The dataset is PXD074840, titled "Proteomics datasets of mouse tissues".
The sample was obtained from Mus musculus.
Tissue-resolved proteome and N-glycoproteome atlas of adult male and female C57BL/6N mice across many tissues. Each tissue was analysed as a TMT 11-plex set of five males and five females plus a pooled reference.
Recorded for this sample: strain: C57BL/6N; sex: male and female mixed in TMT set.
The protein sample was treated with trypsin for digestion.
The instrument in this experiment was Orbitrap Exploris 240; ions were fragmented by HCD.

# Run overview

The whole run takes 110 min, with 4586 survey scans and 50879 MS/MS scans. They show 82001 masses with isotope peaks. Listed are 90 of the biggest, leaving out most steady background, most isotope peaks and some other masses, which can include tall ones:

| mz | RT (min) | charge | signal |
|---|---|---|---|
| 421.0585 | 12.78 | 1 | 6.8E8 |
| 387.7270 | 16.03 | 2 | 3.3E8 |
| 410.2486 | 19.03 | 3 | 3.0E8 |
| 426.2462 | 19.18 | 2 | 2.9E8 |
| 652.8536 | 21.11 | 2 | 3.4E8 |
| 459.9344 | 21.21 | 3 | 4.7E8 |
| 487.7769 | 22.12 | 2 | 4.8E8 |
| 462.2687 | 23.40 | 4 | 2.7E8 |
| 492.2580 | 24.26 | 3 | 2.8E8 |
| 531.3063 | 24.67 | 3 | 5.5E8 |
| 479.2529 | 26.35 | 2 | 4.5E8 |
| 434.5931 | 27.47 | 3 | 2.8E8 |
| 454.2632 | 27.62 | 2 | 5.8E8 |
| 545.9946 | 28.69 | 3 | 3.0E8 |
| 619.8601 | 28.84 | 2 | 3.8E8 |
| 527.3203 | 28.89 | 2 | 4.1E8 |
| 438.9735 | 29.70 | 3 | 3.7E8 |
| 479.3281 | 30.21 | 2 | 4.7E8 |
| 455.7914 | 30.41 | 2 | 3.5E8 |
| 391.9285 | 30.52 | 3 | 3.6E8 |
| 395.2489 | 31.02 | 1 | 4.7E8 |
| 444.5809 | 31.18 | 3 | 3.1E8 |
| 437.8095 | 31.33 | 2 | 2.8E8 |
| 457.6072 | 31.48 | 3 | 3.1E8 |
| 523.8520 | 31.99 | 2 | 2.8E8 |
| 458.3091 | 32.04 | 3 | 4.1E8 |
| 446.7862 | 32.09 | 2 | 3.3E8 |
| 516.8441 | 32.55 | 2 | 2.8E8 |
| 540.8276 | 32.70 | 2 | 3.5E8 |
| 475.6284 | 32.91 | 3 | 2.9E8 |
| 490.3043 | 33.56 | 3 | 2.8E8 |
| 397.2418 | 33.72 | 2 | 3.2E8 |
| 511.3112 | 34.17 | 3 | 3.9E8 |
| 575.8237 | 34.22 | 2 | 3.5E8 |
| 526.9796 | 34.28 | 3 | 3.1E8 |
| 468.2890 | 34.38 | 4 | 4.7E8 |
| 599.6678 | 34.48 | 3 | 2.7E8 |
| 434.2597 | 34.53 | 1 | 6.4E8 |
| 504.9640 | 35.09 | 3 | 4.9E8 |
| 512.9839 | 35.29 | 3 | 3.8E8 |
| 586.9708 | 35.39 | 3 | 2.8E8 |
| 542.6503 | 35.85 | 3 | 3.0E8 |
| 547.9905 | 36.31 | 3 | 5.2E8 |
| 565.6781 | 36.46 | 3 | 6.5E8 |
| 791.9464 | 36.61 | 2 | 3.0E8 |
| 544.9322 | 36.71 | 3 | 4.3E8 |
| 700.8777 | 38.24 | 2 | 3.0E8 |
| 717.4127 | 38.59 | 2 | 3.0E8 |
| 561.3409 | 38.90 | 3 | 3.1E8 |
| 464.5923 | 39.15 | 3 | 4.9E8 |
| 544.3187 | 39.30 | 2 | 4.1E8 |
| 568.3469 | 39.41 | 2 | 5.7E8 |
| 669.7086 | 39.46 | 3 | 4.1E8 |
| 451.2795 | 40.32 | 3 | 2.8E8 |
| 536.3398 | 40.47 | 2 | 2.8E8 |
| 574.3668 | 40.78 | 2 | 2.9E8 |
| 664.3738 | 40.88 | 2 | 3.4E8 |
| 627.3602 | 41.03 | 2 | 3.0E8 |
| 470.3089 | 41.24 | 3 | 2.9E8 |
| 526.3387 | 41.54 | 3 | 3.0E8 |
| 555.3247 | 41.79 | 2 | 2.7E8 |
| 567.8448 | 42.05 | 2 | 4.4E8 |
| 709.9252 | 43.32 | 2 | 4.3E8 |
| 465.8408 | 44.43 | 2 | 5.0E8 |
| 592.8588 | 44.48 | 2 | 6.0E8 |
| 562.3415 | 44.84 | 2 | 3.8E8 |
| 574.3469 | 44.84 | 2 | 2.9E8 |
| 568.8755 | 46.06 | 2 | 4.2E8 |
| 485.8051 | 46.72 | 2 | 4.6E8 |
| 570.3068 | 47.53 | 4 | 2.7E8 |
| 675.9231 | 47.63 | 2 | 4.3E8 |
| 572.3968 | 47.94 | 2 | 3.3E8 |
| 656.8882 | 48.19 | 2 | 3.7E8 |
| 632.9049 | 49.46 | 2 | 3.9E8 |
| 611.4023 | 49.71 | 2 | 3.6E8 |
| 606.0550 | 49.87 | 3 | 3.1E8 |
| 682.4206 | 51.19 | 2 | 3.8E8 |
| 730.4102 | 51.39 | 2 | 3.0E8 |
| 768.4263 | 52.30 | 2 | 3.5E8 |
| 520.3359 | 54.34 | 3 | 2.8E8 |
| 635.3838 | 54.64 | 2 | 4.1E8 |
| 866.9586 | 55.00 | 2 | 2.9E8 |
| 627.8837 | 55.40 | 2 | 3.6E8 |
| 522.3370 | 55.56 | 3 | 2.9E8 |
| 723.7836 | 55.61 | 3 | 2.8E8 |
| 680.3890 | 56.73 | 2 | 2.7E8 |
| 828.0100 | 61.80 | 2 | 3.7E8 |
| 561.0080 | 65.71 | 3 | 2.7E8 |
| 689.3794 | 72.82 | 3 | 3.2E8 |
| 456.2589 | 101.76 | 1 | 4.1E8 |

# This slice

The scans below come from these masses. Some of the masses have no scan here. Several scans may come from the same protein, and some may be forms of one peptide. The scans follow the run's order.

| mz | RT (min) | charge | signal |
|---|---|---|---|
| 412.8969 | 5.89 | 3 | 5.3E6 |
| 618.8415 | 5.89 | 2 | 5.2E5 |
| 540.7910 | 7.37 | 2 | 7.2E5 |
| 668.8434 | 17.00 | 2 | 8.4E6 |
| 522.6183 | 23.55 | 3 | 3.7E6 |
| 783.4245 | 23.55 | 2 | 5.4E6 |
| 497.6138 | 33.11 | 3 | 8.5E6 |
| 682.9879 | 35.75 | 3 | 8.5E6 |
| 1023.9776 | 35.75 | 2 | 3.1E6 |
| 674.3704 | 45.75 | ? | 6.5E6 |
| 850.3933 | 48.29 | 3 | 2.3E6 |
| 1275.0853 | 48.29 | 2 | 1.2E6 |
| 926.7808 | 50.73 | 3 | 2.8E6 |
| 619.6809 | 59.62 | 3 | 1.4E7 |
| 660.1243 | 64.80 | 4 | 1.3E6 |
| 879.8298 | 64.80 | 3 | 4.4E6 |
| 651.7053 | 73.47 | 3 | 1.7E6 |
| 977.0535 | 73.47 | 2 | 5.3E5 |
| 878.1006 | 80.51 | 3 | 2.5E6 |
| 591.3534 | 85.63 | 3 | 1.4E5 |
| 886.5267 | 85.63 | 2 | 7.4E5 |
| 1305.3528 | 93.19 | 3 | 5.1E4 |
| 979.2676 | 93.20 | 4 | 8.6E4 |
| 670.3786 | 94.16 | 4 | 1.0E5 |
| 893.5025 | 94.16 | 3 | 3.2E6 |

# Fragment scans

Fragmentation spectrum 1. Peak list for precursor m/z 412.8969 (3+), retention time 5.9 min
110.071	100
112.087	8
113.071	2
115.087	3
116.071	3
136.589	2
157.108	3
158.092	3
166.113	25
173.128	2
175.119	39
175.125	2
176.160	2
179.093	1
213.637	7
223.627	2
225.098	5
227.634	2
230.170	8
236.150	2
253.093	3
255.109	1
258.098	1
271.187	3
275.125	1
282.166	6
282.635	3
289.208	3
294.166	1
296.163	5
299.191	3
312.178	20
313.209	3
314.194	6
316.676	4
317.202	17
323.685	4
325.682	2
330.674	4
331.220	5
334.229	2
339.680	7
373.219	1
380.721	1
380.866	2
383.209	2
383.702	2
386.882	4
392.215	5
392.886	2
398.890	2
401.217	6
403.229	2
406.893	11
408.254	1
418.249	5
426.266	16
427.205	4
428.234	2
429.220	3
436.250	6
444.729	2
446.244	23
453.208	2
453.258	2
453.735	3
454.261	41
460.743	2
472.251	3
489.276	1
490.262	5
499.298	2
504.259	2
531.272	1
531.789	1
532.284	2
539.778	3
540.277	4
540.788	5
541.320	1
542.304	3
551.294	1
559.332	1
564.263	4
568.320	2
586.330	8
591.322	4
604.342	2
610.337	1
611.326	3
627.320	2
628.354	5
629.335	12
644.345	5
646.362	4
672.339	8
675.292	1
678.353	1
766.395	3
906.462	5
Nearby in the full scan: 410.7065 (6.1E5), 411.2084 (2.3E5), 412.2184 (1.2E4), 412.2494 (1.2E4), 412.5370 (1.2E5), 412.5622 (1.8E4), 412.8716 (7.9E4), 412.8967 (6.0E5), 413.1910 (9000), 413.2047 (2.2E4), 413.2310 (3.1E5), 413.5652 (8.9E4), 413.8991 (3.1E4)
Labelled peaks: 175.119 (y1), 331.220 (y2), 166.113 (y2^2), 446.244 (y3), 223.627 (y3^2), 559.332 (y4), 646.362 (y5), 323.685 (y5^2), 392.215 (y6^2), 460.743 (y7^2), 317.202 (b1), 454.261 (b2), 227.634 (b2^2), 591.322 (b3), 296.163 (b3^2), 678.353 (b4), 339.680 (b4^2), 906.462 (b6), 453.735 (b6^2), 531.789 (b7^2), 157.108 (y1-H2O), 158.092 (y1-NH3), 313.209 (y2-H2O), 314.194 (y2-NH3), 428.234 (y3-H2O), 429.220 (y3-NH3), 541.320 (y4-H2O), 542.304 (y4-NH3), 628.354 (y5-H2O), 629.335 (y5-NH3), 766.395 (y6-NH3), 383.209 (y6-H2O^2), 383.702 (y6-NH3^2), 436.250 (b2-H2O), 330.674 (b4-H2O^2), 444.729 (b6-H2O^2), 289.208 (a1), 426.266 (a2), 406.893 (parent-H2O^3), 225.098 (HS internal), 275.125 (HH internal), 453.208 (HSLD internal), 472.251 (SLDR internal), 110.071 (imm. H), 112.087 (imm. R-NH3), 230.170 (cleaved tag)
Proposed peptide: [+229.1629]-SHHSLDRR (0.99)

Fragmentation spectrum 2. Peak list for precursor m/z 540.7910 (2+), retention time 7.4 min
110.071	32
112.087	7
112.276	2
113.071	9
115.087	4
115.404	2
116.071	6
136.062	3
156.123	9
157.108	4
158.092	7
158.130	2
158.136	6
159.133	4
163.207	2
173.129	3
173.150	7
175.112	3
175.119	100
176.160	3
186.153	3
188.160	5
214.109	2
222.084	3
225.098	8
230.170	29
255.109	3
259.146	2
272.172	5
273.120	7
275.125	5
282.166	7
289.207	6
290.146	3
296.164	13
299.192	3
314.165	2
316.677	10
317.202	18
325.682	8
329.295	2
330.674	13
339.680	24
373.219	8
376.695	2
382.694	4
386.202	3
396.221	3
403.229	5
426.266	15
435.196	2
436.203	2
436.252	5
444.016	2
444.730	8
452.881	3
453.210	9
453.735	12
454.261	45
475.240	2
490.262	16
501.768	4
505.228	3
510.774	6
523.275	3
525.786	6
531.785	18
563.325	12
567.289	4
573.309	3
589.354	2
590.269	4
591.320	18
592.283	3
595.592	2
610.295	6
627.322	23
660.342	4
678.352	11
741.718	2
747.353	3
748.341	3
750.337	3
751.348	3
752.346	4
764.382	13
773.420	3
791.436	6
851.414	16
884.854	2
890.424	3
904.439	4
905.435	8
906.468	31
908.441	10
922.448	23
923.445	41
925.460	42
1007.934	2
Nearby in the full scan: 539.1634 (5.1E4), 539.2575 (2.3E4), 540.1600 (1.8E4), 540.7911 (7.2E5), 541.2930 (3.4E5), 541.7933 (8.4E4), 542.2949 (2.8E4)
Compared with scan 1, the neutral mass is about 156.10 Da lighter. The peaks in common include that scan's b1, b2, b3, b4, b4^2, b6, b6^2 and y1. Shifted by that mass, divided by the ion's charge: that scan's y3 to 290.146 (y2 here), y4 to 403.229 (y3 here), y5 to 490.262 (y4 here), y6^2 to 314.165 (y5^2 here), y7^2 to 382.694 (y6^2 here).
Labelled peaks: 175.119 (y1), 290.146 (y2), 403.229 (y3), 490.262 (y4), 627.322 (y5), 314.165 (y5^2), 764.382 (y6), 382.694 (y6^2), 317.202 (b1), 454.261 (b2), 591.320 (b3), 678.352 (b4), 339.680 (b4^2), 791.436 (b5), 396.221 (b5^2), 906.468 (b6), 453.735 (b6^2), 157.108 (y1-H2O), 158.092 (y1-NH3), 273.120 (y2-NH3), 386.202 (y3-NH3), 610.295 (y5-NH3), 747.353 (y6-NH3), 436.252 (b2-H2O), 573.309 (b3-H2O), 660.342 (b4-H2O), 330.674 (b4-H2O^2), 773.420 (b5-H2O), 444.730 (b6-H2O^2), 289.207 (a1), 426.266 (a2), 563.325 (a3), 531.785 (parent-H2O^2), 225.098 (HS internal), 275.125 (HH internal), 453.210 (HSLD internal), 475.240 (HHSL internal), 110.071 (imm. H), 112.087 (imm. R-NH3), 230.170 (cleaved tag)
Proposed peptide: [+229.1629]-SHHSLDR (0.99)

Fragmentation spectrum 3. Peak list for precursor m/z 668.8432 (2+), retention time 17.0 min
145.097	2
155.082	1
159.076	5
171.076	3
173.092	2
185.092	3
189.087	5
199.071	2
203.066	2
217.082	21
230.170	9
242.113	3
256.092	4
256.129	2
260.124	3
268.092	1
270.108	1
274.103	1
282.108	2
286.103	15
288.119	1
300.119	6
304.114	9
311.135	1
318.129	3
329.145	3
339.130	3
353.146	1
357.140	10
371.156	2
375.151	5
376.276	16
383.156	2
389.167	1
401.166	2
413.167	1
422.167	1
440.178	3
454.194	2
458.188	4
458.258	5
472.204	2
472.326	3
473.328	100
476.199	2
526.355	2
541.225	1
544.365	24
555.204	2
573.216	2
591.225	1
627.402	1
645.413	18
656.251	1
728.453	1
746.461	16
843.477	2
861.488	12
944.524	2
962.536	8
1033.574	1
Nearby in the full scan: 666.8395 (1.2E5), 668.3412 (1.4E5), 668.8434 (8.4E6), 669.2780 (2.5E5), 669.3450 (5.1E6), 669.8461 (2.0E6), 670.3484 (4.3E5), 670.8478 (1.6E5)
Labelled peaks: 376.276 (y1), 473.328 (y2), 544.365 (y3), 645.413 (y4), 746.461 (y5), 861.488 (y6), 962.536 (y7), 1033.574 (y8), 217.082 (b2), 304.114 (b3), 375.151 (b4), 476.199 (b5), 591.225 (b6), 526.355 (y3-H2O), 627.402 (y4-H2O), 728.453 (y5-H2O), 843.477 (y6-H2O), 944.524 (y7-H2O), 199.071 (b2-H2O), 286.103 (b3-H2O), 357.140 (b4-H2O), 458.188 (b5-H2O), 573.216 (b6-H2O), 189.087 (a2), 145.097 (AT-CO internal), 155.082 (AT-H2O internal), 159.076 (SA internal), 173.092 (AT internal), 203.066 (DS internal), 242.113 (SAT-H2O internal), 256.092 (DSA-H2O internal), 260.124 (SAT internal), 270.108 (ATD-H2O internal), 274.103 (DSA internal), 288.119 (ATD internal), 300.119 (TDT-H2O internal), 318.129 (TDT internal), 389.167 (ATDT internal), 230.170 (cleaved tag)
Proposed peptide: TDSATDTTAPK[+229.1629] (0.99)

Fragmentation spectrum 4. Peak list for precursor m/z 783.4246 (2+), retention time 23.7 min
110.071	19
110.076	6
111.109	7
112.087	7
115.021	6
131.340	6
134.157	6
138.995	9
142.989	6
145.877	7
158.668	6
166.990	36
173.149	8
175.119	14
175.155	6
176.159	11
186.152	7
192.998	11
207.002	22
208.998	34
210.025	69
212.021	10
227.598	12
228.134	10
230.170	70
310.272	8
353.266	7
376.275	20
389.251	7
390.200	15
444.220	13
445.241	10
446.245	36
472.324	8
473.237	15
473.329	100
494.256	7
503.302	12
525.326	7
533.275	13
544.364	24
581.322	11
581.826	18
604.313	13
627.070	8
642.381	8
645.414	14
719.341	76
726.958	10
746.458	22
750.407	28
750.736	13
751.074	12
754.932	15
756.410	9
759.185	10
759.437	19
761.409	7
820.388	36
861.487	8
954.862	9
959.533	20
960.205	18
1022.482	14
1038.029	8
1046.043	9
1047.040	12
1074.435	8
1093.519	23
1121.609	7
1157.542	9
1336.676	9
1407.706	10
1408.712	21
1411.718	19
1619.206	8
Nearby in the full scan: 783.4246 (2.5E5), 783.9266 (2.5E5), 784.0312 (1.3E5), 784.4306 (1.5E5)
Compared with scan 3, this peptide measures about 229.16 Da heavier. Recurring here: that scan's y1, y2, y3, y4, y5 and y6. Shifted by that mass: scan 3's b2 to 446.245, b3 to 533.275, b4 to 604.313, b6 to 820.388.
Labelled peaks: 376.275 (y1), 473.329 (y2), 544.364 (y3), 645.414 (y4), 746.458 (y5), 861.487 (y6), 446.245 (b2), 533.275 (b3), 604.313 (b4), 820.388 (b6), 1022.482 (b8), 1093.519 (b9), 230.170 (cleaved tag)
Proposed peptide: [+229.1629]-TDSATDTTAPK[+229.1629] (0.99)

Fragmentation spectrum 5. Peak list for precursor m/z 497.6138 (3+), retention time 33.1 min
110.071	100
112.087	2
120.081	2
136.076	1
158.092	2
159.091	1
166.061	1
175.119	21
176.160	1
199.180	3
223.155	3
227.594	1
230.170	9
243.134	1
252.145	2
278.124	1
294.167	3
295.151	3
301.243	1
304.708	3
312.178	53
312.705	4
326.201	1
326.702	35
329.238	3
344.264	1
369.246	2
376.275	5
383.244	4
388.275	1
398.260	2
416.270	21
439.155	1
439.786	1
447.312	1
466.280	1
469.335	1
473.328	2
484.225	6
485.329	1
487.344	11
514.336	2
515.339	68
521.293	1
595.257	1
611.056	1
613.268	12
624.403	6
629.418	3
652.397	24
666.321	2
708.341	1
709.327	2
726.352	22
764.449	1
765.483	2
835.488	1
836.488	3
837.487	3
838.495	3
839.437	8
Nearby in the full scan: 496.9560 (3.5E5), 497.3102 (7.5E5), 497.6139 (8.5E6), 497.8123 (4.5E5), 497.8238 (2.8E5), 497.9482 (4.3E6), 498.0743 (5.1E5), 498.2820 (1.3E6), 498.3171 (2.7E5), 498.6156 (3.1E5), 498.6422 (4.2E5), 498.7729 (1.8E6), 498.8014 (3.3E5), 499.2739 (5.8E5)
Labelled peaks: 175.119 (y1), 312.178 (y2), 484.225 (y4), 613.268 (y5), 726.352 (y6), 839.437 (y7), 329.238 (b1), 416.270 (b2), 515.339 (b3), 652.397 (b4), 326.702 (b4^2), 765.483 (b5), 383.244 (b5^2), 439.786 (b6^2), 158.092 (y1-NH3), 294.167 (y2-H2O), 295.151 (y2-NH3), 595.257 (y5-H2O), 708.341 (y6-H2O), 709.327 (y6-NH3), 398.260 (b2-H2O), 301.243 (a1), 388.275 (a2), 487.344 (a3), 624.403 (a4), 243.134 (IE internal), 439.155 (EGDH internal), 110.071 (imm. H), 112.087 (imm. R-NH3), 230.170 (cleaved tag)
Proposed peptide: [+229.1629]-VSVHIIEGDHR (0.99)

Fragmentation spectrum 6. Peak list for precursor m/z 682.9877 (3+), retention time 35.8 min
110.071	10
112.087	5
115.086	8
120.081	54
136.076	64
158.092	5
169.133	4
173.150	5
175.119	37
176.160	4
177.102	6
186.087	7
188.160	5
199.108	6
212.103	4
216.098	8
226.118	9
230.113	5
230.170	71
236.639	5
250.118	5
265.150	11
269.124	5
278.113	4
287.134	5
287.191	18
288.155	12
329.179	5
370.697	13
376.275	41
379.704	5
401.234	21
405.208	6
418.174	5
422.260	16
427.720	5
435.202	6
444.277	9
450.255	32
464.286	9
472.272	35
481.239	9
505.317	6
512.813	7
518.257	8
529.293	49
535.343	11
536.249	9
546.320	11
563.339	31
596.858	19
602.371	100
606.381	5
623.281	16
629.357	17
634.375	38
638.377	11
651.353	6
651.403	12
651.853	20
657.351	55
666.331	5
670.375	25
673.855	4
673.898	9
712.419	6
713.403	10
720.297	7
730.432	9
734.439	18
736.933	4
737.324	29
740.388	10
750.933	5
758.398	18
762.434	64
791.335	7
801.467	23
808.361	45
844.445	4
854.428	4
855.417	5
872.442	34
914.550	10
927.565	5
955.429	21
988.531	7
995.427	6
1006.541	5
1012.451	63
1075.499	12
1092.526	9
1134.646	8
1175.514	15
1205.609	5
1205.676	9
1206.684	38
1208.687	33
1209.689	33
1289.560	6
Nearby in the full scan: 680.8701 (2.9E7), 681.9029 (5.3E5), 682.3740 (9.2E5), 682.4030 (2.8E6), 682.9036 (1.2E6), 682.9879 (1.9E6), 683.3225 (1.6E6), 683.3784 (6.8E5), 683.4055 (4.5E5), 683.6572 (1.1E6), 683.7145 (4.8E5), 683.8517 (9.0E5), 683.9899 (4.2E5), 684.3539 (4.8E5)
Labelled peaks: 175.119 (y1), 435.202 (y3), 536.249 (y4), 623.281 (y5), 737.324 (y6), 808.361 (y7), 955.429 (y8), 1012.451 (y9), 1175.514 (y10), 1289.560 (y11), 287.191 (b1), 401.234 (b2), 472.272 (b3), 529.293 (b4), 657.351 (b5), 758.398 (b6), 872.442 (b7), 1092.526 (b9), 158.092 (y1-NH3), 287.134 (y2-NH3), 418.174 (y3-NH3), 720.297 (y6-NH3), 791.335 (y7-NH3), 995.427 (y9-NH3), 740.388 (b6-H2O), 854.428 (b7-H2O), 855.417 (b7-NH3), 1075.499 (b9-NH3), 444.277 (a3), 629.357 (a5), 844.445 (a7), 186.087 (NA internal), 212.103 (QT-H2O internal), 216.098 (TN internal), 230.113 (QT internal), 250.118 (NY-CO internal), 278.113 (NY internal), 112.087 (imm. R-NH3), 120.081 (imm. F), 136.076 (imm. Y), 230.170 (cleaved tag)
Proposed peptide: [+229.1629]-GNAGQTNYGFANSTMER (0.99)

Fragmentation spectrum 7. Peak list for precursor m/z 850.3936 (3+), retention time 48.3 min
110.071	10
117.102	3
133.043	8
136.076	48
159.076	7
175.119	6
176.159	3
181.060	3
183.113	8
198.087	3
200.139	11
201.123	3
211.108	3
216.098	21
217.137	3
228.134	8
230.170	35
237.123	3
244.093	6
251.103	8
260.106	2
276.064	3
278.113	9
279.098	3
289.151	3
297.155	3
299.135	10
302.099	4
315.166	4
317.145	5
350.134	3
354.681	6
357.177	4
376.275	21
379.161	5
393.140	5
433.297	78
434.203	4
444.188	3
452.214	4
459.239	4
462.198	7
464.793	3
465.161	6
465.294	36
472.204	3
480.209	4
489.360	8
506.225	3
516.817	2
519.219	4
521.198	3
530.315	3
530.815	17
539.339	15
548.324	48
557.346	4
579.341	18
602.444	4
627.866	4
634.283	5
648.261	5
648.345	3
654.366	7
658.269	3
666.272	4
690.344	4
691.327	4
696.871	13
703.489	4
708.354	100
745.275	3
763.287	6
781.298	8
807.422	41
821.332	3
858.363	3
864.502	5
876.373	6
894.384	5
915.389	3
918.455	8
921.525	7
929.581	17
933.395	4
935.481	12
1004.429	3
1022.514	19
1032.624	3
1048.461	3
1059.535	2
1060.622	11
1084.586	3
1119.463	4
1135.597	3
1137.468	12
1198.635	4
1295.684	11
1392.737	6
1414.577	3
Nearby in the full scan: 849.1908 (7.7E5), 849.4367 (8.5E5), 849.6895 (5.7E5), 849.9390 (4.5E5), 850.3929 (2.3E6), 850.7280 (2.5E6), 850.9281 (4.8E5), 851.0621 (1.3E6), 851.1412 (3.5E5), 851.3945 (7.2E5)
Labelled peaks: 376.275 (y1), 433.297 (y2), 548.324 (y3), 708.354 (y4), 354.681 (y4^2), 807.422 (y5), 935.481 (y6), 1022.514 (y7), 1135.597 (y8), 159.076 (b2), 216.098 (b3), 317.145 (b4), 480.209 (b5), 666.272 (b7), 781.298 (b8), 894.384 (b9), 1137.468 (b12), 1414.577 (b14), 530.315 (y3-H2O), 690.344 (y4-H2O), 691.327 (y4-NH3), 918.455 (y6-NH3), 459.239 (y6-H2O^2), 198.087 (b3-H2O), 299.135 (b4-H2O), 462.198 (b5-H2O), 519.219 (b6-H2O), 648.261 (b7-H2O), 763.287 (b8-H2O), 876.373 (b9-H2O), 933.395 (b10-H2O), 1004.429 (b11-H2O), 1119.463 (b12-H2O), 289.151 (a4), 452.214 (a5), 183.113 (LS-H2O internal), 200.139 (NL-CO internal), 201.123 (LS internal), 228.134 (NL internal), 244.093 (GAD internal), 251.103 (DY-CO internal), 260.106 (VC[+57.0215] internal), 276.064 (C[+57.0215]D internal), 278.113 (YN internal), 279.098 (DY internal), 297.155 (NLS-H2O internal), 302.099 (GED internal), 315.166 (NLS internal), 350.134 (YGE internal), 357.177 (DLGA internal), 379.161 (GGTY internal), 393.140 (DYN internal), 465.161 (YGED internal), 506.225 (DYNL internal), 133.043 (imm. C(cam)), 136.076 (imm. Y), 230.170 (cleaved tag)
Proposed peptide: TGGTYGEDLGADYNLSQVC[+57.0215]DGK[+229.1629] (0.99)

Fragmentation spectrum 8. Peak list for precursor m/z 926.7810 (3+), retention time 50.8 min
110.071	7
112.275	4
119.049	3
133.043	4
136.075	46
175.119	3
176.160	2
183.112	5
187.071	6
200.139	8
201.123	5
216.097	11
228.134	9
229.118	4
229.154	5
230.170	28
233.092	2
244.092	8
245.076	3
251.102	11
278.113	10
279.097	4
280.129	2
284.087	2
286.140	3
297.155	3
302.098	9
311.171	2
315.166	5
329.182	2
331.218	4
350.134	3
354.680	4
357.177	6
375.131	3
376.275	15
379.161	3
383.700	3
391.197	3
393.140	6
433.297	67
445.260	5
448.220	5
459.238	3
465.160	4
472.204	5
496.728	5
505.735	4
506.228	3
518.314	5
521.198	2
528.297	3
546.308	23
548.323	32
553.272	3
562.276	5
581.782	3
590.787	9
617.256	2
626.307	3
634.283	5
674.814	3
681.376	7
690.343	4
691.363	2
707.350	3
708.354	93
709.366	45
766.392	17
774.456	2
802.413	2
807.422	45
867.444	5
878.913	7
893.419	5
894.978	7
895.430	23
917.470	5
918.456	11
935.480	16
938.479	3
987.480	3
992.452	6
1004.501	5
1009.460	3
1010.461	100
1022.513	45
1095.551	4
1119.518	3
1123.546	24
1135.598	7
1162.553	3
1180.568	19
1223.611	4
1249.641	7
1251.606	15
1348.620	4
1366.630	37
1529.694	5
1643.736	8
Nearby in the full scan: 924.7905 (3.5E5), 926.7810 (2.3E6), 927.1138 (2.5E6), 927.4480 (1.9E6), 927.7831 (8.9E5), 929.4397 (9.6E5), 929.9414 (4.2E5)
Relative to scan 7, the neutral mass is about 229.16 Da heavier. The peaks in common include scan 7's y2, y3, y4, y4^2, y5, y6, y7 and y8. Moved by the same mass: scan 7's b3 to 445.260, b4 to 546.308, b5 to 709.366, b7 to 895.430, b8 to 1010.461.
Labelled peaks: 376.275 (y1), 433.297 (y2), 548.323 (y3), 708.354 (y4), 354.680 (y4^2), 807.422 (y5), 935.480 (y6), 1022.513 (y7), 1135.598 (y8), 1249.641 (y9), 331.218 (b1), 445.260 (b3), 546.308 (b4), 709.366 (b5), 766.392 (b6), 895.430 (b7), 1010.461 (b8), 1123.546 (b9), 1180.568 (b10), 1251.606 (b11), 1366.630 (b12), 1529.694 (b13), 1643.736 (b14), 690.343 (y4-H2O), 917.470 (y6-H2O), 918.456 (y6-NH3), 459.238 (y6-H2O^2), 1004.501 (y7-H2O), 528.297 (b4-H2O), 691.363 (b5-H2O), 992.452 (b8-H2O), 1162.553 (b10-H2O), 1348.620 (b12-H2O), 518.314 (a4), 681.376 (a5), 867.444 (a7), 1095.551 (a9), 1223.611 (a11), 183.112 (LS-H2O internal), 187.071 (GE internal), 200.139 (NL-CO internal), 201.123 (LS internal), 216.097 (SQ internal), 228.134 (NL internal), 229.118 (DL internal), 244.092 (GAD internal), 245.076 (ED internal), 251.102 (DY-CO internal), 278.113 (YN internal), 279.097 (DY internal), 284.087 (GED-H2O internal), 286.140 (DLG internal), 297.155 (NLS-H2O internal), 302.098 (GED internal), 311.171 (LSQ-H2O internal), 315.166 (NLS internal), 329.182 (LSQ internal), 350.134 (YGE internal), 357.177 (DLGA internal), 375.131 (VC[+57.0215]D internal), 379.161 (GGTY internal), 391.197 (YNL internal), 393.140 (DYN internal), 465.160 (YGED internal), 506.228 (DYNL internal), 133.043 (imm. C(cam)), 136.075 (imm. Y), 230.170 (cleaved tag)
Proposed peptide: [+229.1629]-TGGTYGEDLGADYNLSQVC[+57.0215]DGK[+229.1629] (0.99)

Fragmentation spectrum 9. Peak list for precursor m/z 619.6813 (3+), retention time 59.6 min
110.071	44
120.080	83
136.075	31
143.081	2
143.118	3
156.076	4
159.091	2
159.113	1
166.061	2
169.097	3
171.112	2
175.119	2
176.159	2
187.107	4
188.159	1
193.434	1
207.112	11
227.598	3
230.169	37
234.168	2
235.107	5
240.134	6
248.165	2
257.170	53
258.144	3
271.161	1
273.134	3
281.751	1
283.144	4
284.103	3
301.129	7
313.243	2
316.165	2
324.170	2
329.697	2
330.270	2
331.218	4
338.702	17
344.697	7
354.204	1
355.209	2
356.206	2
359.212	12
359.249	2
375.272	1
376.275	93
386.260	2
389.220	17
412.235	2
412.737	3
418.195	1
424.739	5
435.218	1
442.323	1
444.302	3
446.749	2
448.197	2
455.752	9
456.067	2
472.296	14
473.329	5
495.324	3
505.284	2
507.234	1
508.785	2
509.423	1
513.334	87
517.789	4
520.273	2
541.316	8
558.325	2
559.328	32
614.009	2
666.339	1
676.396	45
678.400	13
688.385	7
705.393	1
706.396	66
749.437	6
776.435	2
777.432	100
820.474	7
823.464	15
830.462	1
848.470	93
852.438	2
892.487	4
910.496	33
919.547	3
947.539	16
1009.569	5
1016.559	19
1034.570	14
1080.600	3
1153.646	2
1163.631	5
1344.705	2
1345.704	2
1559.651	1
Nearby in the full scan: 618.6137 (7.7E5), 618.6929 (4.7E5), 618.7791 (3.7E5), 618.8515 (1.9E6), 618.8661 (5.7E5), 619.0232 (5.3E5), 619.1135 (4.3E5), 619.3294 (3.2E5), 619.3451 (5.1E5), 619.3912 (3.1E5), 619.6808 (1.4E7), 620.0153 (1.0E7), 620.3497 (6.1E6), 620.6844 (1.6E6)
Labelled peaks: 376.275 (y1), 513.334 (y2), 257.170 (y2^2), 676.396 (y3), 338.702 (y3^2), 823.464 (y4), 412.235 (y4^2), 910.496 (y5), 455.752 (y5^2), 1009.569 (y6), 505.284 (y6^2), 1080.600 (y7), 359.212 (b1), 472.296 (b2), 559.328 (b3), 706.396 (b4), 777.432 (b5), 848.470 (b6), 947.539 (b7), 1034.570 (b8), 1344.705 (b10), 359.249 (y1-NH3), 495.324 (y2-H2O), 892.487 (y5-H2O), 446.749 (y5-H2O^2), 541.316 (b3-H2O), 688.385 (b4-H2O), 830.462 (b6-H2O), 1016.559 (b8-H2O), 1163.631 (b9-H2O), 331.218 (a1), 444.302 (a2), 678.400 (a4), 749.437 (a5), 820.474 (a6), 919.547 (a7), 614.009 (parent-NH3^3), 143.081 (AA internal), 143.118 (AV-CO internal), 159.113 (VS-CO internal), 169.097 (VS-H2O internal), 171.112 (AV internal), 187.107 (VS internal), 207.112 (SF-CO internal), 235.107 (SF internal), 240.134 (AVS-H2O internal), 258.144 (AVS internal), 273.134 (YH-CO internal), 301.129 (YH internal), 389.220 (FAAV internal), 448.197 (FYH internal), 110.071 (imm. H), 120.080 (imm. F), 136.075 (imm. Y), 230.169 (cleaved tag), 1345.704 (b10+i)
Proposed peptide: [+229.1629]-ELSFAAVSFYHK[+229.1629] (0.99)

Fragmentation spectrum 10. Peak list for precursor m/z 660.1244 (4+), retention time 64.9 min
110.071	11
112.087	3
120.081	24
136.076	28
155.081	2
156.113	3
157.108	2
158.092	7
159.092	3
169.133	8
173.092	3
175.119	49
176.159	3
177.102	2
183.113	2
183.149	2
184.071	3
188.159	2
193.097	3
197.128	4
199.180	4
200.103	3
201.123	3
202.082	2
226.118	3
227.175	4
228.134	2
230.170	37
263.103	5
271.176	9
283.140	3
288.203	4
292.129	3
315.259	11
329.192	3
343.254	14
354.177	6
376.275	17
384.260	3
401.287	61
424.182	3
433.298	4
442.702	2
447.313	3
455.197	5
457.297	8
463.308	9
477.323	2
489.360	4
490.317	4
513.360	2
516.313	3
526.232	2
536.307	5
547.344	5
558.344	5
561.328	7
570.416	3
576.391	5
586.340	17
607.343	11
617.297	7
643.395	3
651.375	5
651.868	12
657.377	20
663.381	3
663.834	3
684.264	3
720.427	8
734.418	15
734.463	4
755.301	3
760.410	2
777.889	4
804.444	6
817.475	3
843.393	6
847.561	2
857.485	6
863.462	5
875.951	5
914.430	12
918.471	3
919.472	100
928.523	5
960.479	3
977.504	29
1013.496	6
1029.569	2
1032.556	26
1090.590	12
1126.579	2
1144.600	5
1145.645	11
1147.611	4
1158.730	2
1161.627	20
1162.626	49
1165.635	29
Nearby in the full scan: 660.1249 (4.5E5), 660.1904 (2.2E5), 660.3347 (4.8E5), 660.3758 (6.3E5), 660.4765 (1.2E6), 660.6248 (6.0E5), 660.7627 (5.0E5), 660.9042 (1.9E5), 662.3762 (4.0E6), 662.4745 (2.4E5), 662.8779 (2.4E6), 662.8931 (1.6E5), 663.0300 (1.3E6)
Labelled peaks: 376.275 (y1), 463.308 (y2), 576.391 (y3), 734.463 (y5), 1158.730 (y9), 617.297 (b3), 843.393 (b5), 914.430 (b6), 1013.496 (b7), 1126.579 (b8), 230.170 (cleaved tag)
Proposed peptide: [+229.1629]-EEEPEAVLPGAQPTLISAISK[+229.1629] (0.90)
Probable second peptide in the scan: [+229.1629]-INEAFDLLR/2 at m/z 660.38, with 175.119 (y1), 288.203 (y2), 401.287 (y3), 457.297 (b2), 516.313 (y4), 586.340 (b3), 657.377 (b4), 663.381 (y5), 734.418 (y6), 804.444 (b5), 863.462 (y7), 919.472 (b6), 977.504 (y8), 1032.556 (b7), 1145.645 (b8)

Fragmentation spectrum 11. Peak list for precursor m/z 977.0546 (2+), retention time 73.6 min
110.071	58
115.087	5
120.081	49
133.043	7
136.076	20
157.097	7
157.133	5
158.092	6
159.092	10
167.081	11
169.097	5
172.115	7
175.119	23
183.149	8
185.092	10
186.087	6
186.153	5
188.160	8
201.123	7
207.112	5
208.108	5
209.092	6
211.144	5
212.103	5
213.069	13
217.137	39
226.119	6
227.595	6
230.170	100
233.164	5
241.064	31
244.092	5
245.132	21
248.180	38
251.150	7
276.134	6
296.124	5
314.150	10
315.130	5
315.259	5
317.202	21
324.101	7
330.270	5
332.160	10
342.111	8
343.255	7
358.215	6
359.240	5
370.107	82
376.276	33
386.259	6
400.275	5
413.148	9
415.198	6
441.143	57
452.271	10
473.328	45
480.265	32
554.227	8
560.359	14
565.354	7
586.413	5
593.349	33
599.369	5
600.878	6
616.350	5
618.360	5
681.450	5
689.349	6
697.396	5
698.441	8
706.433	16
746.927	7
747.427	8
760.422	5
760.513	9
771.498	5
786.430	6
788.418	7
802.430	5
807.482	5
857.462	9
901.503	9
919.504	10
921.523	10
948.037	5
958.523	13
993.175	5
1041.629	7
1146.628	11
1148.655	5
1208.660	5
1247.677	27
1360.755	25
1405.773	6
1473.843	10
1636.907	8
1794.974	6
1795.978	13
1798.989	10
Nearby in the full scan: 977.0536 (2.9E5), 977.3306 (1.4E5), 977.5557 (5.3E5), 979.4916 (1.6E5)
Labelled peaks: 175.119 (y1), 359.240 (y3), 919.504 (y9), 1146.628 (y12), 1247.677 (y13), 1360.755 (y14), 1473.843 (y15), 1636.907 (y16), 317.202 (b1), 480.265 (b2), 593.349 (b3), 706.433 (b4), 807.482 (b5), 921.523 (b7), 1148.655 (b10), 158.092 (y1-NH3), 452.271 (a2), 565.354 (a3), 120.081 (imm. F), 136.076 (imm. Y), 230.170 (cleaved tag)
Proposed peptide: [+229.1629]-SYIITGGLGGFGLELAR (0.99)
Probable second peptide in the scan: [+229.1629]-LGC[+57.0215]EVLGVSVDSQFTHLAWINTPR/3 at m/z 976.85, with 400.275 (b2), 689.349 (b4), 786.430 (y6), 788.418 (b5), 857.462 (y7), 901.503 (b6), 958.523 (b7), 1208.660 (y10)

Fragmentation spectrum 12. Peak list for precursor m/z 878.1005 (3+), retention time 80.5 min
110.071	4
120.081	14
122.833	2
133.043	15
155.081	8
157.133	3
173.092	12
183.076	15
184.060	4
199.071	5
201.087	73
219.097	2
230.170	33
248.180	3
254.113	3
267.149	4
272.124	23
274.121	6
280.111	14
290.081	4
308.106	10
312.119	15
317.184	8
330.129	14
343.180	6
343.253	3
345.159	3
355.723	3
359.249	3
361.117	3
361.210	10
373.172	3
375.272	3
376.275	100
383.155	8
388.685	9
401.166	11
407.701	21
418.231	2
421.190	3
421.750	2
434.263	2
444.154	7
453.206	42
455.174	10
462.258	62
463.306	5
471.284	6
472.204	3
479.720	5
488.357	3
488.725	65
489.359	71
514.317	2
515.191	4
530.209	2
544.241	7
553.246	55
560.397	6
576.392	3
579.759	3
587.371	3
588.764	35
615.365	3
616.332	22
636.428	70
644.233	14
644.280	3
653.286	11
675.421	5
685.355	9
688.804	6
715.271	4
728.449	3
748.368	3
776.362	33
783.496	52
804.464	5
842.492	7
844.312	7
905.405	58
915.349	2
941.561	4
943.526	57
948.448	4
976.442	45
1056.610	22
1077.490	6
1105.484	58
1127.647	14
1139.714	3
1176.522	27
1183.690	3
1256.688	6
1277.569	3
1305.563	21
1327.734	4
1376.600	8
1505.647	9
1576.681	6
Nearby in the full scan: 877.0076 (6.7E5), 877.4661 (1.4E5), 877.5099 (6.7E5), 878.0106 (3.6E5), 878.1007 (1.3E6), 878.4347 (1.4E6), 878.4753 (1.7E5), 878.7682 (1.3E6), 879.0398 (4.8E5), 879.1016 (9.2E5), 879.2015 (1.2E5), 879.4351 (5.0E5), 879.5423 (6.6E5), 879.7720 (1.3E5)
Labelled peaks: 376.275 (y1), 489.359 (y2), 636.428 (y3), 783.496 (y4), 943.526 (y5), 1056.610 (y6), 1127.647 (y7), 1256.688 (y8), 1327.734 (y9), 361.210 (b1), 462.258 (b2), 616.332 (b4), 776.362 (b5), 905.405 (b6), 976.442 (b7), 1105.484 (b8), 1176.522 (b9), 1305.563 (b10), 1376.600 (b11), 1505.647 (b12), 1576.681 (b13), 359.249 (y1-NH3), 434.263 (a2), 748.368 (a5), 948.448 (a7), 1077.490 (a8), 1277.569 (a10), 155.081 (PG internal), 173.092 (EA-CO internal), 183.076 (EA-H2O internal), 201.087 (EA internal), 254.113 (AEA-H2O internal), 272.124 (AEA internal), 274.121 (LC[+57.0215] internal), 280.111 (C[+57.0215]F-CO internal), 290.081 (C[+57.0215]E internal), 308.106 (C[+57.0215]F internal), 312.119 (EAE-H2O internal), 330.129 (EAE internal), 345.159 (ALC[+57.0215] internal), 361.117 (C[+57.0215]EA internal), 401.166 (EAEA internal), 421.190 (LC[+57.0215]F internal), 444.154 (PGC[+57.0215]E internal), 455.174 (C[+57.0215]FF internal), 515.191 (PGC[+57.0215]EA internal), 644.233 (PGC[+57.0215]EAE internal), 120.081 (imm. F), 133.043 (imm. C(cam)), 230.170 (cleaved tag)
Proposed peptide: [+229.1629]-MTPGC[+57.0215]EAEAEAEALC[+57.0215]FFIK[+229.1629] (0.99)

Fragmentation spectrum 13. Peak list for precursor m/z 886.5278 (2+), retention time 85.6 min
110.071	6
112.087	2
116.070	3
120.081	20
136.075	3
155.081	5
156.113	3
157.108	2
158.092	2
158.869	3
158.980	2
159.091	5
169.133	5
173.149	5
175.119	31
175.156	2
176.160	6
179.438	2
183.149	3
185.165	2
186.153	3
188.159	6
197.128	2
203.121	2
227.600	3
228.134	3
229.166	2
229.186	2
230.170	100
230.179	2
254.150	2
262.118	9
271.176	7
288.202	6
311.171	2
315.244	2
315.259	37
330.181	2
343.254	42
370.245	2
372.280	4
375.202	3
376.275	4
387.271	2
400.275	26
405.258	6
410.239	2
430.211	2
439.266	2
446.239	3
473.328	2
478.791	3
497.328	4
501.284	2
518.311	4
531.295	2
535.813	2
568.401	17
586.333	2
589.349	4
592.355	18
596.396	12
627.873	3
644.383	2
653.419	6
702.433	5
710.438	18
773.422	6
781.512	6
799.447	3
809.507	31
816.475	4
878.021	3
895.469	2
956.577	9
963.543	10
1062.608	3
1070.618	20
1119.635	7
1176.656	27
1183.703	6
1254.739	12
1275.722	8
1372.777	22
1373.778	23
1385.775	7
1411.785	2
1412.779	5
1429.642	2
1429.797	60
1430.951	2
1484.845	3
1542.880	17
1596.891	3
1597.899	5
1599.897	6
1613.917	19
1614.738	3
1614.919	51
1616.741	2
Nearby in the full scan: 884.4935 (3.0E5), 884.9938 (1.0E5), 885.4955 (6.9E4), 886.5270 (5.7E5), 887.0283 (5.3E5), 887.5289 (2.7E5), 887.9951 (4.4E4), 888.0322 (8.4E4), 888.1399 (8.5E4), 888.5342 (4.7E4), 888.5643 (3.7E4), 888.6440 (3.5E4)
Labelled peaks: 175.119 (y1), 288.202 (y2), 387.271 (y3), 518.311 (y4), 589.349 (y5), 702.433 (y6), 816.475 (y7), 963.543 (y8), 1062.608 (y9), 1119.635 (y10), 1176.656 (y11), 1275.722 (y12), 1372.777 (y13), 1429.797 (y14), 343.254 (b1), 400.275 (b2), 497.328 (b3), 596.396 (b4), 653.419 (b5), 710.438 (b6), 809.507 (b7), 956.577 (b8), 1070.618 (b9), 1183.703 (b10), 1254.739 (b11), 1385.775 (b12), 1484.845 (b13), 157.108 (y1-H2O), 158.092 (y1-NH3), 271.176 (y2-NH3), 370.245 (y3-NH3), 501.284 (y4-NH3), 799.447 (y7-NH3), 1412.779 (y14-NH3), 315.259 (a1), 372.280 (a2), 568.401 (a4), 781.512 (a7), 155.081 (GP internal), 169.133 (PV-CO internal), 197.128 (PV internal), 228.134 (NL internal), 254.150 (GPV internal), 262.118 (FN internal), 311.171 (GPVG internal), 375.202 (FNL internal), 410.239 (PVGGV internal), 430.211 (NLAM internal), 446.239 (FNLA internal), 112.087 (imm. R-NH3), 120.081 (imm. F), 230.170 (cleaved tag), 1373.778 (y13+i)
Proposed peptide: [+229.1629]-LGPVGGVFNLAMVLR (0.99)

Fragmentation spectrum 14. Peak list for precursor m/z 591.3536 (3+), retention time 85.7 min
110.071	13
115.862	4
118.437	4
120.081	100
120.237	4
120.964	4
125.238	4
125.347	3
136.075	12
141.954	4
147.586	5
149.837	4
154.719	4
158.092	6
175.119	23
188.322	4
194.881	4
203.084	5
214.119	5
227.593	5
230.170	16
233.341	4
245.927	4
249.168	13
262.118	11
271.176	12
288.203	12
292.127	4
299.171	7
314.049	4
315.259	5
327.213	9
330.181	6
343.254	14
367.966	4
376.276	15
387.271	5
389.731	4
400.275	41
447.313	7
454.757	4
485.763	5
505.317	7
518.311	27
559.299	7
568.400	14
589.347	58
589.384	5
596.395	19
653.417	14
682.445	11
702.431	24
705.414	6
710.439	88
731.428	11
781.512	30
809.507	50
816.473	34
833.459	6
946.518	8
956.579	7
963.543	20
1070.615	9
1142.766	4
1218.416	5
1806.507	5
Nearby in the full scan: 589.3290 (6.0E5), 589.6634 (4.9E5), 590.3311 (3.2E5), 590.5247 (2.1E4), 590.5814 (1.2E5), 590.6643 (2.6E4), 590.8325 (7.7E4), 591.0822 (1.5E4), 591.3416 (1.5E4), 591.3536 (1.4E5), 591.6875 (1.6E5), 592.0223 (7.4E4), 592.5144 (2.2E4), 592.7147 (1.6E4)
The same neutral mass as scan 13, at another charge and at about the same time. The peaks in common include that scan's y1, y2, y3, y4, y5, y6, y7 and y8.
Labelled peaks: 175.119 (y1), 288.203 (y2), 387.271 (y3), 518.311 (y4), 589.347 (y5), 702.431 (y6), 816.473 (y7), 963.543 (y8), 343.254 (b1), 400.275 (b2), 596.395 (b4), 653.417 (b5), 710.439 (b6), 809.507 (b7), 956.579 (b8), 1070.615 (b9), 158.092 (y1-NH3), 271.176 (y2-NH3), 946.518 (y8-NH3), 315.259 (a1), 568.400 (a4), 682.445 (a6), 781.512 (a7), 203.084 (AM internal), 214.119 (VGG internal), 262.118 (FN internal), 299.171 (NLA internal), 120.081 (imm. F), 230.170 (cleaved tag)
Proposed peptide: [+229.1629]-LGPVGGVFNLAMVLR (0.99)

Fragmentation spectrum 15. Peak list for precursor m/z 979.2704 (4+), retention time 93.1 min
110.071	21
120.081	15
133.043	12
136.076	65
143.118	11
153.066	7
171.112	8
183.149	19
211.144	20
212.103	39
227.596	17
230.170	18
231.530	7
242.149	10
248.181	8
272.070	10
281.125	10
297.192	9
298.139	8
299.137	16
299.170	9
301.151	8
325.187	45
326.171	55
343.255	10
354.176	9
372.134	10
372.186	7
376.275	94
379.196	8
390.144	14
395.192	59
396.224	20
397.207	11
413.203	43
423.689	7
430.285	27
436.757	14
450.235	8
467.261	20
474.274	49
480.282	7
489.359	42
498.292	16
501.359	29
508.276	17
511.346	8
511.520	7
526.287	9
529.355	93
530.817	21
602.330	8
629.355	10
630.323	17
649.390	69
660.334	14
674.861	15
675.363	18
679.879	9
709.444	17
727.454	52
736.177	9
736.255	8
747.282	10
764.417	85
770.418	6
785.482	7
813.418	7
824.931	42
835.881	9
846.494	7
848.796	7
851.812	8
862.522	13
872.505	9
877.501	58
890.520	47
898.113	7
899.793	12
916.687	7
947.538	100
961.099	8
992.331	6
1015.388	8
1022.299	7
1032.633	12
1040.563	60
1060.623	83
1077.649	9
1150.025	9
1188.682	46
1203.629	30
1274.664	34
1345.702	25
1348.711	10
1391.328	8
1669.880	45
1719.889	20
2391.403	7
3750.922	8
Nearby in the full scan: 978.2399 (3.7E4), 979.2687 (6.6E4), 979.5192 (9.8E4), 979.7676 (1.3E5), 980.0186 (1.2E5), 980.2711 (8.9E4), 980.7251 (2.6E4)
Labelled peaks: 376.275 (y1), 489.359 (y2), 649.390 (y3), 764.417 (y4), 877.501 (y5), 1040.563 (y6), 1203.629 (y7), 1274.664 (y8), 1345.702 (y9), 1669.880 (y12), 343.255 (b1), 430.285 (b2), 529.355 (b3), 727.454 (b5), 890.520 (b6), 947.538 (b7), 1060.623 (b8), 1188.682 (b9), 1348.711 (b10), 1719.889 (b14), 511.346 (b3-H2O), 709.444 (b5-H2O), 872.505 (b6-H2O), 501.359 (a3), 862.522 (a6), 1032.633 (a8), 143.118 (GL-CO internal), 171.112 (GL internal), 183.149 (PL-CO internal), 211.144 (PL internal), 212.103 (PN internal), 242.149 (LQ internal), 299.170 (GLQ internal), 301.151 (TQA internal), 325.187 (IPN internal), 326.171 (PLD internal), 372.134 (QC[+57.0215]T-H2O internal), 372.186 (TQAA internal), 390.144 (QC[+57.0215]T internal), 396.224 (PNLA internal), 397.207 (APLD internal), 413.203 (PLDS internal), 467.261 (PNLAA internal), 526.287 (PLDSI internal), 630.323 (PNLAAY internal), 660.334 (PTYGLQ internal), 133.043 (imm. C(cam)), 136.076 (imm. Y), 230.170 (cleaved tag)
Proposed peptide: [+229.1629]-LSVPTYGLQC[+57.0215]TQAAPLDSIPNLAAYYIDC[+57.0215]IK[+229.1629] (0.99)

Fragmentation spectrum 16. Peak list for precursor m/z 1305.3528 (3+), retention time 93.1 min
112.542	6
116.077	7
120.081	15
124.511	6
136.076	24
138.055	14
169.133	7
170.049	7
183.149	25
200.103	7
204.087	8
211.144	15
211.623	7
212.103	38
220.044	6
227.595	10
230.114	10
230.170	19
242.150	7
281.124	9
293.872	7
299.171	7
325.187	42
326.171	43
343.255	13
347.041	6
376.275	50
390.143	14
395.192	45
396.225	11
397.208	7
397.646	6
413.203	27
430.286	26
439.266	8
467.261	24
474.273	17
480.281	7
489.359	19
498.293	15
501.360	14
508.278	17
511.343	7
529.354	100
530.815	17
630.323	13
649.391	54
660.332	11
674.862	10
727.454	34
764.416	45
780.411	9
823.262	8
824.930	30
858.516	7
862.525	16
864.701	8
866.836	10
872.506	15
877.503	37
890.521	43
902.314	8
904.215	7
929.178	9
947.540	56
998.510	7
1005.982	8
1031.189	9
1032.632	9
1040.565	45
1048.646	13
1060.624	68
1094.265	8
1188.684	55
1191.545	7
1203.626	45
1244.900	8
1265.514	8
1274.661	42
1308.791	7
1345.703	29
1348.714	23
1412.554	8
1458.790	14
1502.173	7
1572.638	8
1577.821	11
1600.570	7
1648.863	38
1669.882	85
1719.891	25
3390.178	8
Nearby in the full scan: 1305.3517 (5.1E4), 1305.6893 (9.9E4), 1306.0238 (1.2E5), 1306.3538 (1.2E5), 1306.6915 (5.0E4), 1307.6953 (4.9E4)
Same neutral mass as scan 15, in a different charge state and at about the same time. Shared peaks include scan 15's y3, y4, y5, y6, y7, y8, y9 and y12.
Labelled peaks: 376.275 (y1), 489.359 (y2), 649.391 (y3), 764.416 (y4), 877.503 (y5), 1040.565 (y6), 1203.626 (y7), 1274.661 (y8), 1345.703 (y9), 1458.790 (y10), 1669.882 (y12), 343.255 (b1), 430.286 (b2), 529.354 (b3), 727.454 (b5), 890.521 (b6), 947.540 (b7), 1060.624 (b8), 1188.684 (b9), 1348.714 (b10), 1577.821 (b12), 1648.863 (b13), 1719.891 (b14), 511.343 (b3-H2O), 872.506 (b6-H2O), 501.360 (a3), 862.525 (a6), 1032.632 (a8), 183.149 (PL-CO internal), 200.103 (QA internal), 211.144 (PL internal), 212.103 (PN internal), 230.114 (TQ internal), 242.150 (LQ internal), 299.171 (GLQ internal), 325.187 (IPN internal), 326.171 (PLD internal), 390.143 (QC[+57.0215]T internal), 396.225 (PNLA internal), 397.208 (APLD internal), 413.203 (PLDS internal), 467.261 (PNLAA internal), 630.323 (PNLAAY internal), 660.332 (PTYGLQ internal), 136.076 (imm. Y), 230.170 (cleaved tag)
Proposed peptide: [+229.1629]-LSVPTYGLQC[+57.0215]TQAAPLDSIPNLAAYYIDC[+57.0215]IK[+229.1629] (0.99)

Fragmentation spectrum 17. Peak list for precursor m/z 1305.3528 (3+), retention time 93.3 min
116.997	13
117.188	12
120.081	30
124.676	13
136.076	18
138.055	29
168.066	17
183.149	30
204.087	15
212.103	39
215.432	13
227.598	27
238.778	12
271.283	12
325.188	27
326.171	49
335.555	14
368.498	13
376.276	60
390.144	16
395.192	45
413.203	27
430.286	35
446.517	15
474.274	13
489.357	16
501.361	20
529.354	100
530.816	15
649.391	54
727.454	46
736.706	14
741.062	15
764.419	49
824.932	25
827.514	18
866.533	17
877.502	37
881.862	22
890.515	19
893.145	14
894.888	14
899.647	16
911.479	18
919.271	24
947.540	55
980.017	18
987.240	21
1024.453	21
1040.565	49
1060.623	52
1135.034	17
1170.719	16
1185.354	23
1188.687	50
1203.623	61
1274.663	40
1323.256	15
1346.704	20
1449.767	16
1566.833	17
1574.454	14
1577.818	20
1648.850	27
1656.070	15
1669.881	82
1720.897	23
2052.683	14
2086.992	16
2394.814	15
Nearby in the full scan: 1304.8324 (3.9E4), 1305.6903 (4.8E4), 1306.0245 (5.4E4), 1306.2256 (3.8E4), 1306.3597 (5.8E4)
Same precursor as scan 16 and at about the same time. The peaks in common include scan 16's y2, y3, y4, y5, y6, y7, y8 and y12.
Labelled peaks: 376.276 (y1), 489.357 (y2), 649.391 (y3), 764.419 (y4), 877.502 (y5), 1040.565 (y6), 1203.623 (y7), 1274.663 (y8), 1669.881 (y12), 430.286 (b2), 529.354 (b3), 727.454 (b5), 890.515 (b6), 947.540 (b7), 1060.623 (b8), 1188.687 (b9), 1449.767 (b11), 1577.818 (b12), 1648.850 (b13), 501.361 (a3), 212.103 (PN internal), 325.188 (IPN internal), 326.171 (PLD internal), 390.144 (QC[+57.0215]T internal), 413.203 (PLDS internal), 136.076 (imm. Y)
Proposed peptide: [+229.1629]-LSVPTYGLQC[+57.0215]TQAAPLDSIPNLAAYYIDC[+57.0215]IK[+229.1629] (0.99)

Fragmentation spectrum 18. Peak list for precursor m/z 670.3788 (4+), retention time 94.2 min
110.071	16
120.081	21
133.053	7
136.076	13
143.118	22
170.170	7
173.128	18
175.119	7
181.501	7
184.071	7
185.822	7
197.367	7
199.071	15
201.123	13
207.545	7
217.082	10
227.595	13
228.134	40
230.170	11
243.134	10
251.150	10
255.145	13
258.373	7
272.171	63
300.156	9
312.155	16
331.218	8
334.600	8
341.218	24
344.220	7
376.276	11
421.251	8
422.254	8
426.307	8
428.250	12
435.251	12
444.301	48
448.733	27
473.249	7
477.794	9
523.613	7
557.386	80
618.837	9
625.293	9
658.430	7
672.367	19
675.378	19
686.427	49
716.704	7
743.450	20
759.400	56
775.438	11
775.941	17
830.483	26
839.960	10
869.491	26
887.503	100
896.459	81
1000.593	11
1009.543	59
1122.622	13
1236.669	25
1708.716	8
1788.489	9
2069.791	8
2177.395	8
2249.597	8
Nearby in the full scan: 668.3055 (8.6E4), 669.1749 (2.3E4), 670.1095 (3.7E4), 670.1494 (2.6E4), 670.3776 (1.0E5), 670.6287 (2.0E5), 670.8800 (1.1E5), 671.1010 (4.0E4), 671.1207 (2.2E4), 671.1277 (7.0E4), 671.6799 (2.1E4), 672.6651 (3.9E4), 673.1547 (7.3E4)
Labelled peaks: 175.119 (y1), 272.171 (y2), 672.367 (y6), 759.400 (y7), 896.459 (y8), 448.733 (y8^2), 1009.543 (y9), 1122.622 (y10), 1236.669 (y11), 618.837 (y11^2), 675.378 (y12^2), 775.438 (y14^2), 839.960 (y15^2), 331.218 (b1), 444.301 (b2), 557.386 (b3), 686.427 (b4), 743.450 (b5), 830.483 (b6), 887.503 (b7), 1000.593 (b8), 255.145 (y2-NH3), 869.491 (b7-H2O), 658.430 (a4), 173.128 (SI-CO internal), 199.071 (ES-H2O internal), 201.123 (SI internal), 217.082 (ES internal), 228.134 (IN internal), 243.134 (LE internal), 251.150 (IH internal), 300.156 (LEG internal), 341.218 (IIN internal), 428.250 (SIIN internal), 110.071 (imm. H), 230.170 (cleaved tag), 775.941 (y14^2+i)
Proposed peptide: [+229.1629]-TLLEGSGLESIINIIHSSLAEPR (0.99)

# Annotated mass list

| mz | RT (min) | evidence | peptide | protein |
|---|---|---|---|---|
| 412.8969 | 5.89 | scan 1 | [+229.1629]-SHHSLDRR | Fasn |
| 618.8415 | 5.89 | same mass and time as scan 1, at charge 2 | [+229.1629]-SHHSLDRR | Fasn |
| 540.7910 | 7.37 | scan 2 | [+229.1629]-SHHSLDR | Fasn |
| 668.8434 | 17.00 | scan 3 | TDSATDTTAPK[+229.1629] | Fasn |
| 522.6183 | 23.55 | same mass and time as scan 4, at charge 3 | [+229.1629]-TDSATDTTAPK[+229.1629] | Fasn |
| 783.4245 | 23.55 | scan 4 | [+229.1629]-TDSATDTTAPK[+229.1629] | Fasn |
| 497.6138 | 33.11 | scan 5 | [+229.1629]-VSVHIIEGDHR | Fasn |
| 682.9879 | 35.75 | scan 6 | [+229.1629]-GNAGQTNYGFANSTMER | Fasn |
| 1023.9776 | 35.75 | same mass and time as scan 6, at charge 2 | [+229.1629]-GNAGQTNYGFANSTMER | Fasn |
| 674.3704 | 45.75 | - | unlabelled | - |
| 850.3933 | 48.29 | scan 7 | TGGTYGEDLGADYNLSQVC[+57.0215]DGK[+229.1629] | Fasn |
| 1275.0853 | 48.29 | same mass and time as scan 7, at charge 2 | TGGTYGEDLGADYNLSQVC[+57.0215]DGK[+229.1629] | Fasn |
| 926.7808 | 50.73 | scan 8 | [+229.1629]-TGGTYGEDLGADYNLSQVC[+57.0215]DGK[+229.1629] | Fasn |
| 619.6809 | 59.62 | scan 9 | [+229.1629]-ELSFAAVSFYHK[+229.1629] | Fasn |
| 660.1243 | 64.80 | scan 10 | [+229.1629]-EEEPEAVLPGAQPTLISAISK[+229.1629] | Fasn |
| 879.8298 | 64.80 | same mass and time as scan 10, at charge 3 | [+229.1629]-EEEPEAVLPGAQPTLISAISK[+229.1629] | Fasn |
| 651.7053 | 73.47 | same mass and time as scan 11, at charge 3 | [+229.1629]-SYIITGGLGGFGLELAR | Fasn |
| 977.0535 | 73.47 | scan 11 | [+229.1629]-SYIITGGLGGFGLELAR | Fasn |
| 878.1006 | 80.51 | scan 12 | [+229.1629]-MTPGC[+57.0215]EAEAEAEALC[+57.0215]FFIK[+229.1629] | Fasn |
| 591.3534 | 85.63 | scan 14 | [+229.1629]-LGPVGGVFNLAMVLR | Fasn |
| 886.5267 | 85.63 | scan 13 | [+229.1629]-LGPVGGVFNLAMVLR | Fasn |
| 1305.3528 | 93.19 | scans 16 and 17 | [+229.1629]-LSVPTYGLQC[+57.0215]TQAAPLDSIPNLAAYYIDC[+57.0215]IK[+229.1629] | Fasn |
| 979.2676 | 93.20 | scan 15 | [+229.1629]-LSVPTYGLQC[+57.0215]TQAAPLDSIPNLAAYYIDC[+57.0215]IK[+229.1629] | Fasn |
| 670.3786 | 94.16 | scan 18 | [+229.1629]-TLLEGSGLESIINIIHSSLAEPR | Fasn |
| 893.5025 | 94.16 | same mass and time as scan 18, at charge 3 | [+229.1629]-TLLEGSGLESIINIIHSSLAEPR | Fasn |

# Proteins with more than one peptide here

- Scans 1, 2, 3, 4, 5, 6, 7, 8, 9, 10, 11, 12, 13, 14, 15, 16, 17 and 18: 13 peptides of Fatty acid synthase (Fasn, P19096). These scans cover residues 1851-1871, 1879-1895, 1955-1969, 2020-2036, 2188-2198, 2257-2287, 2348-2366, 2400-2419 and 2443-2498 of its 2504 residues.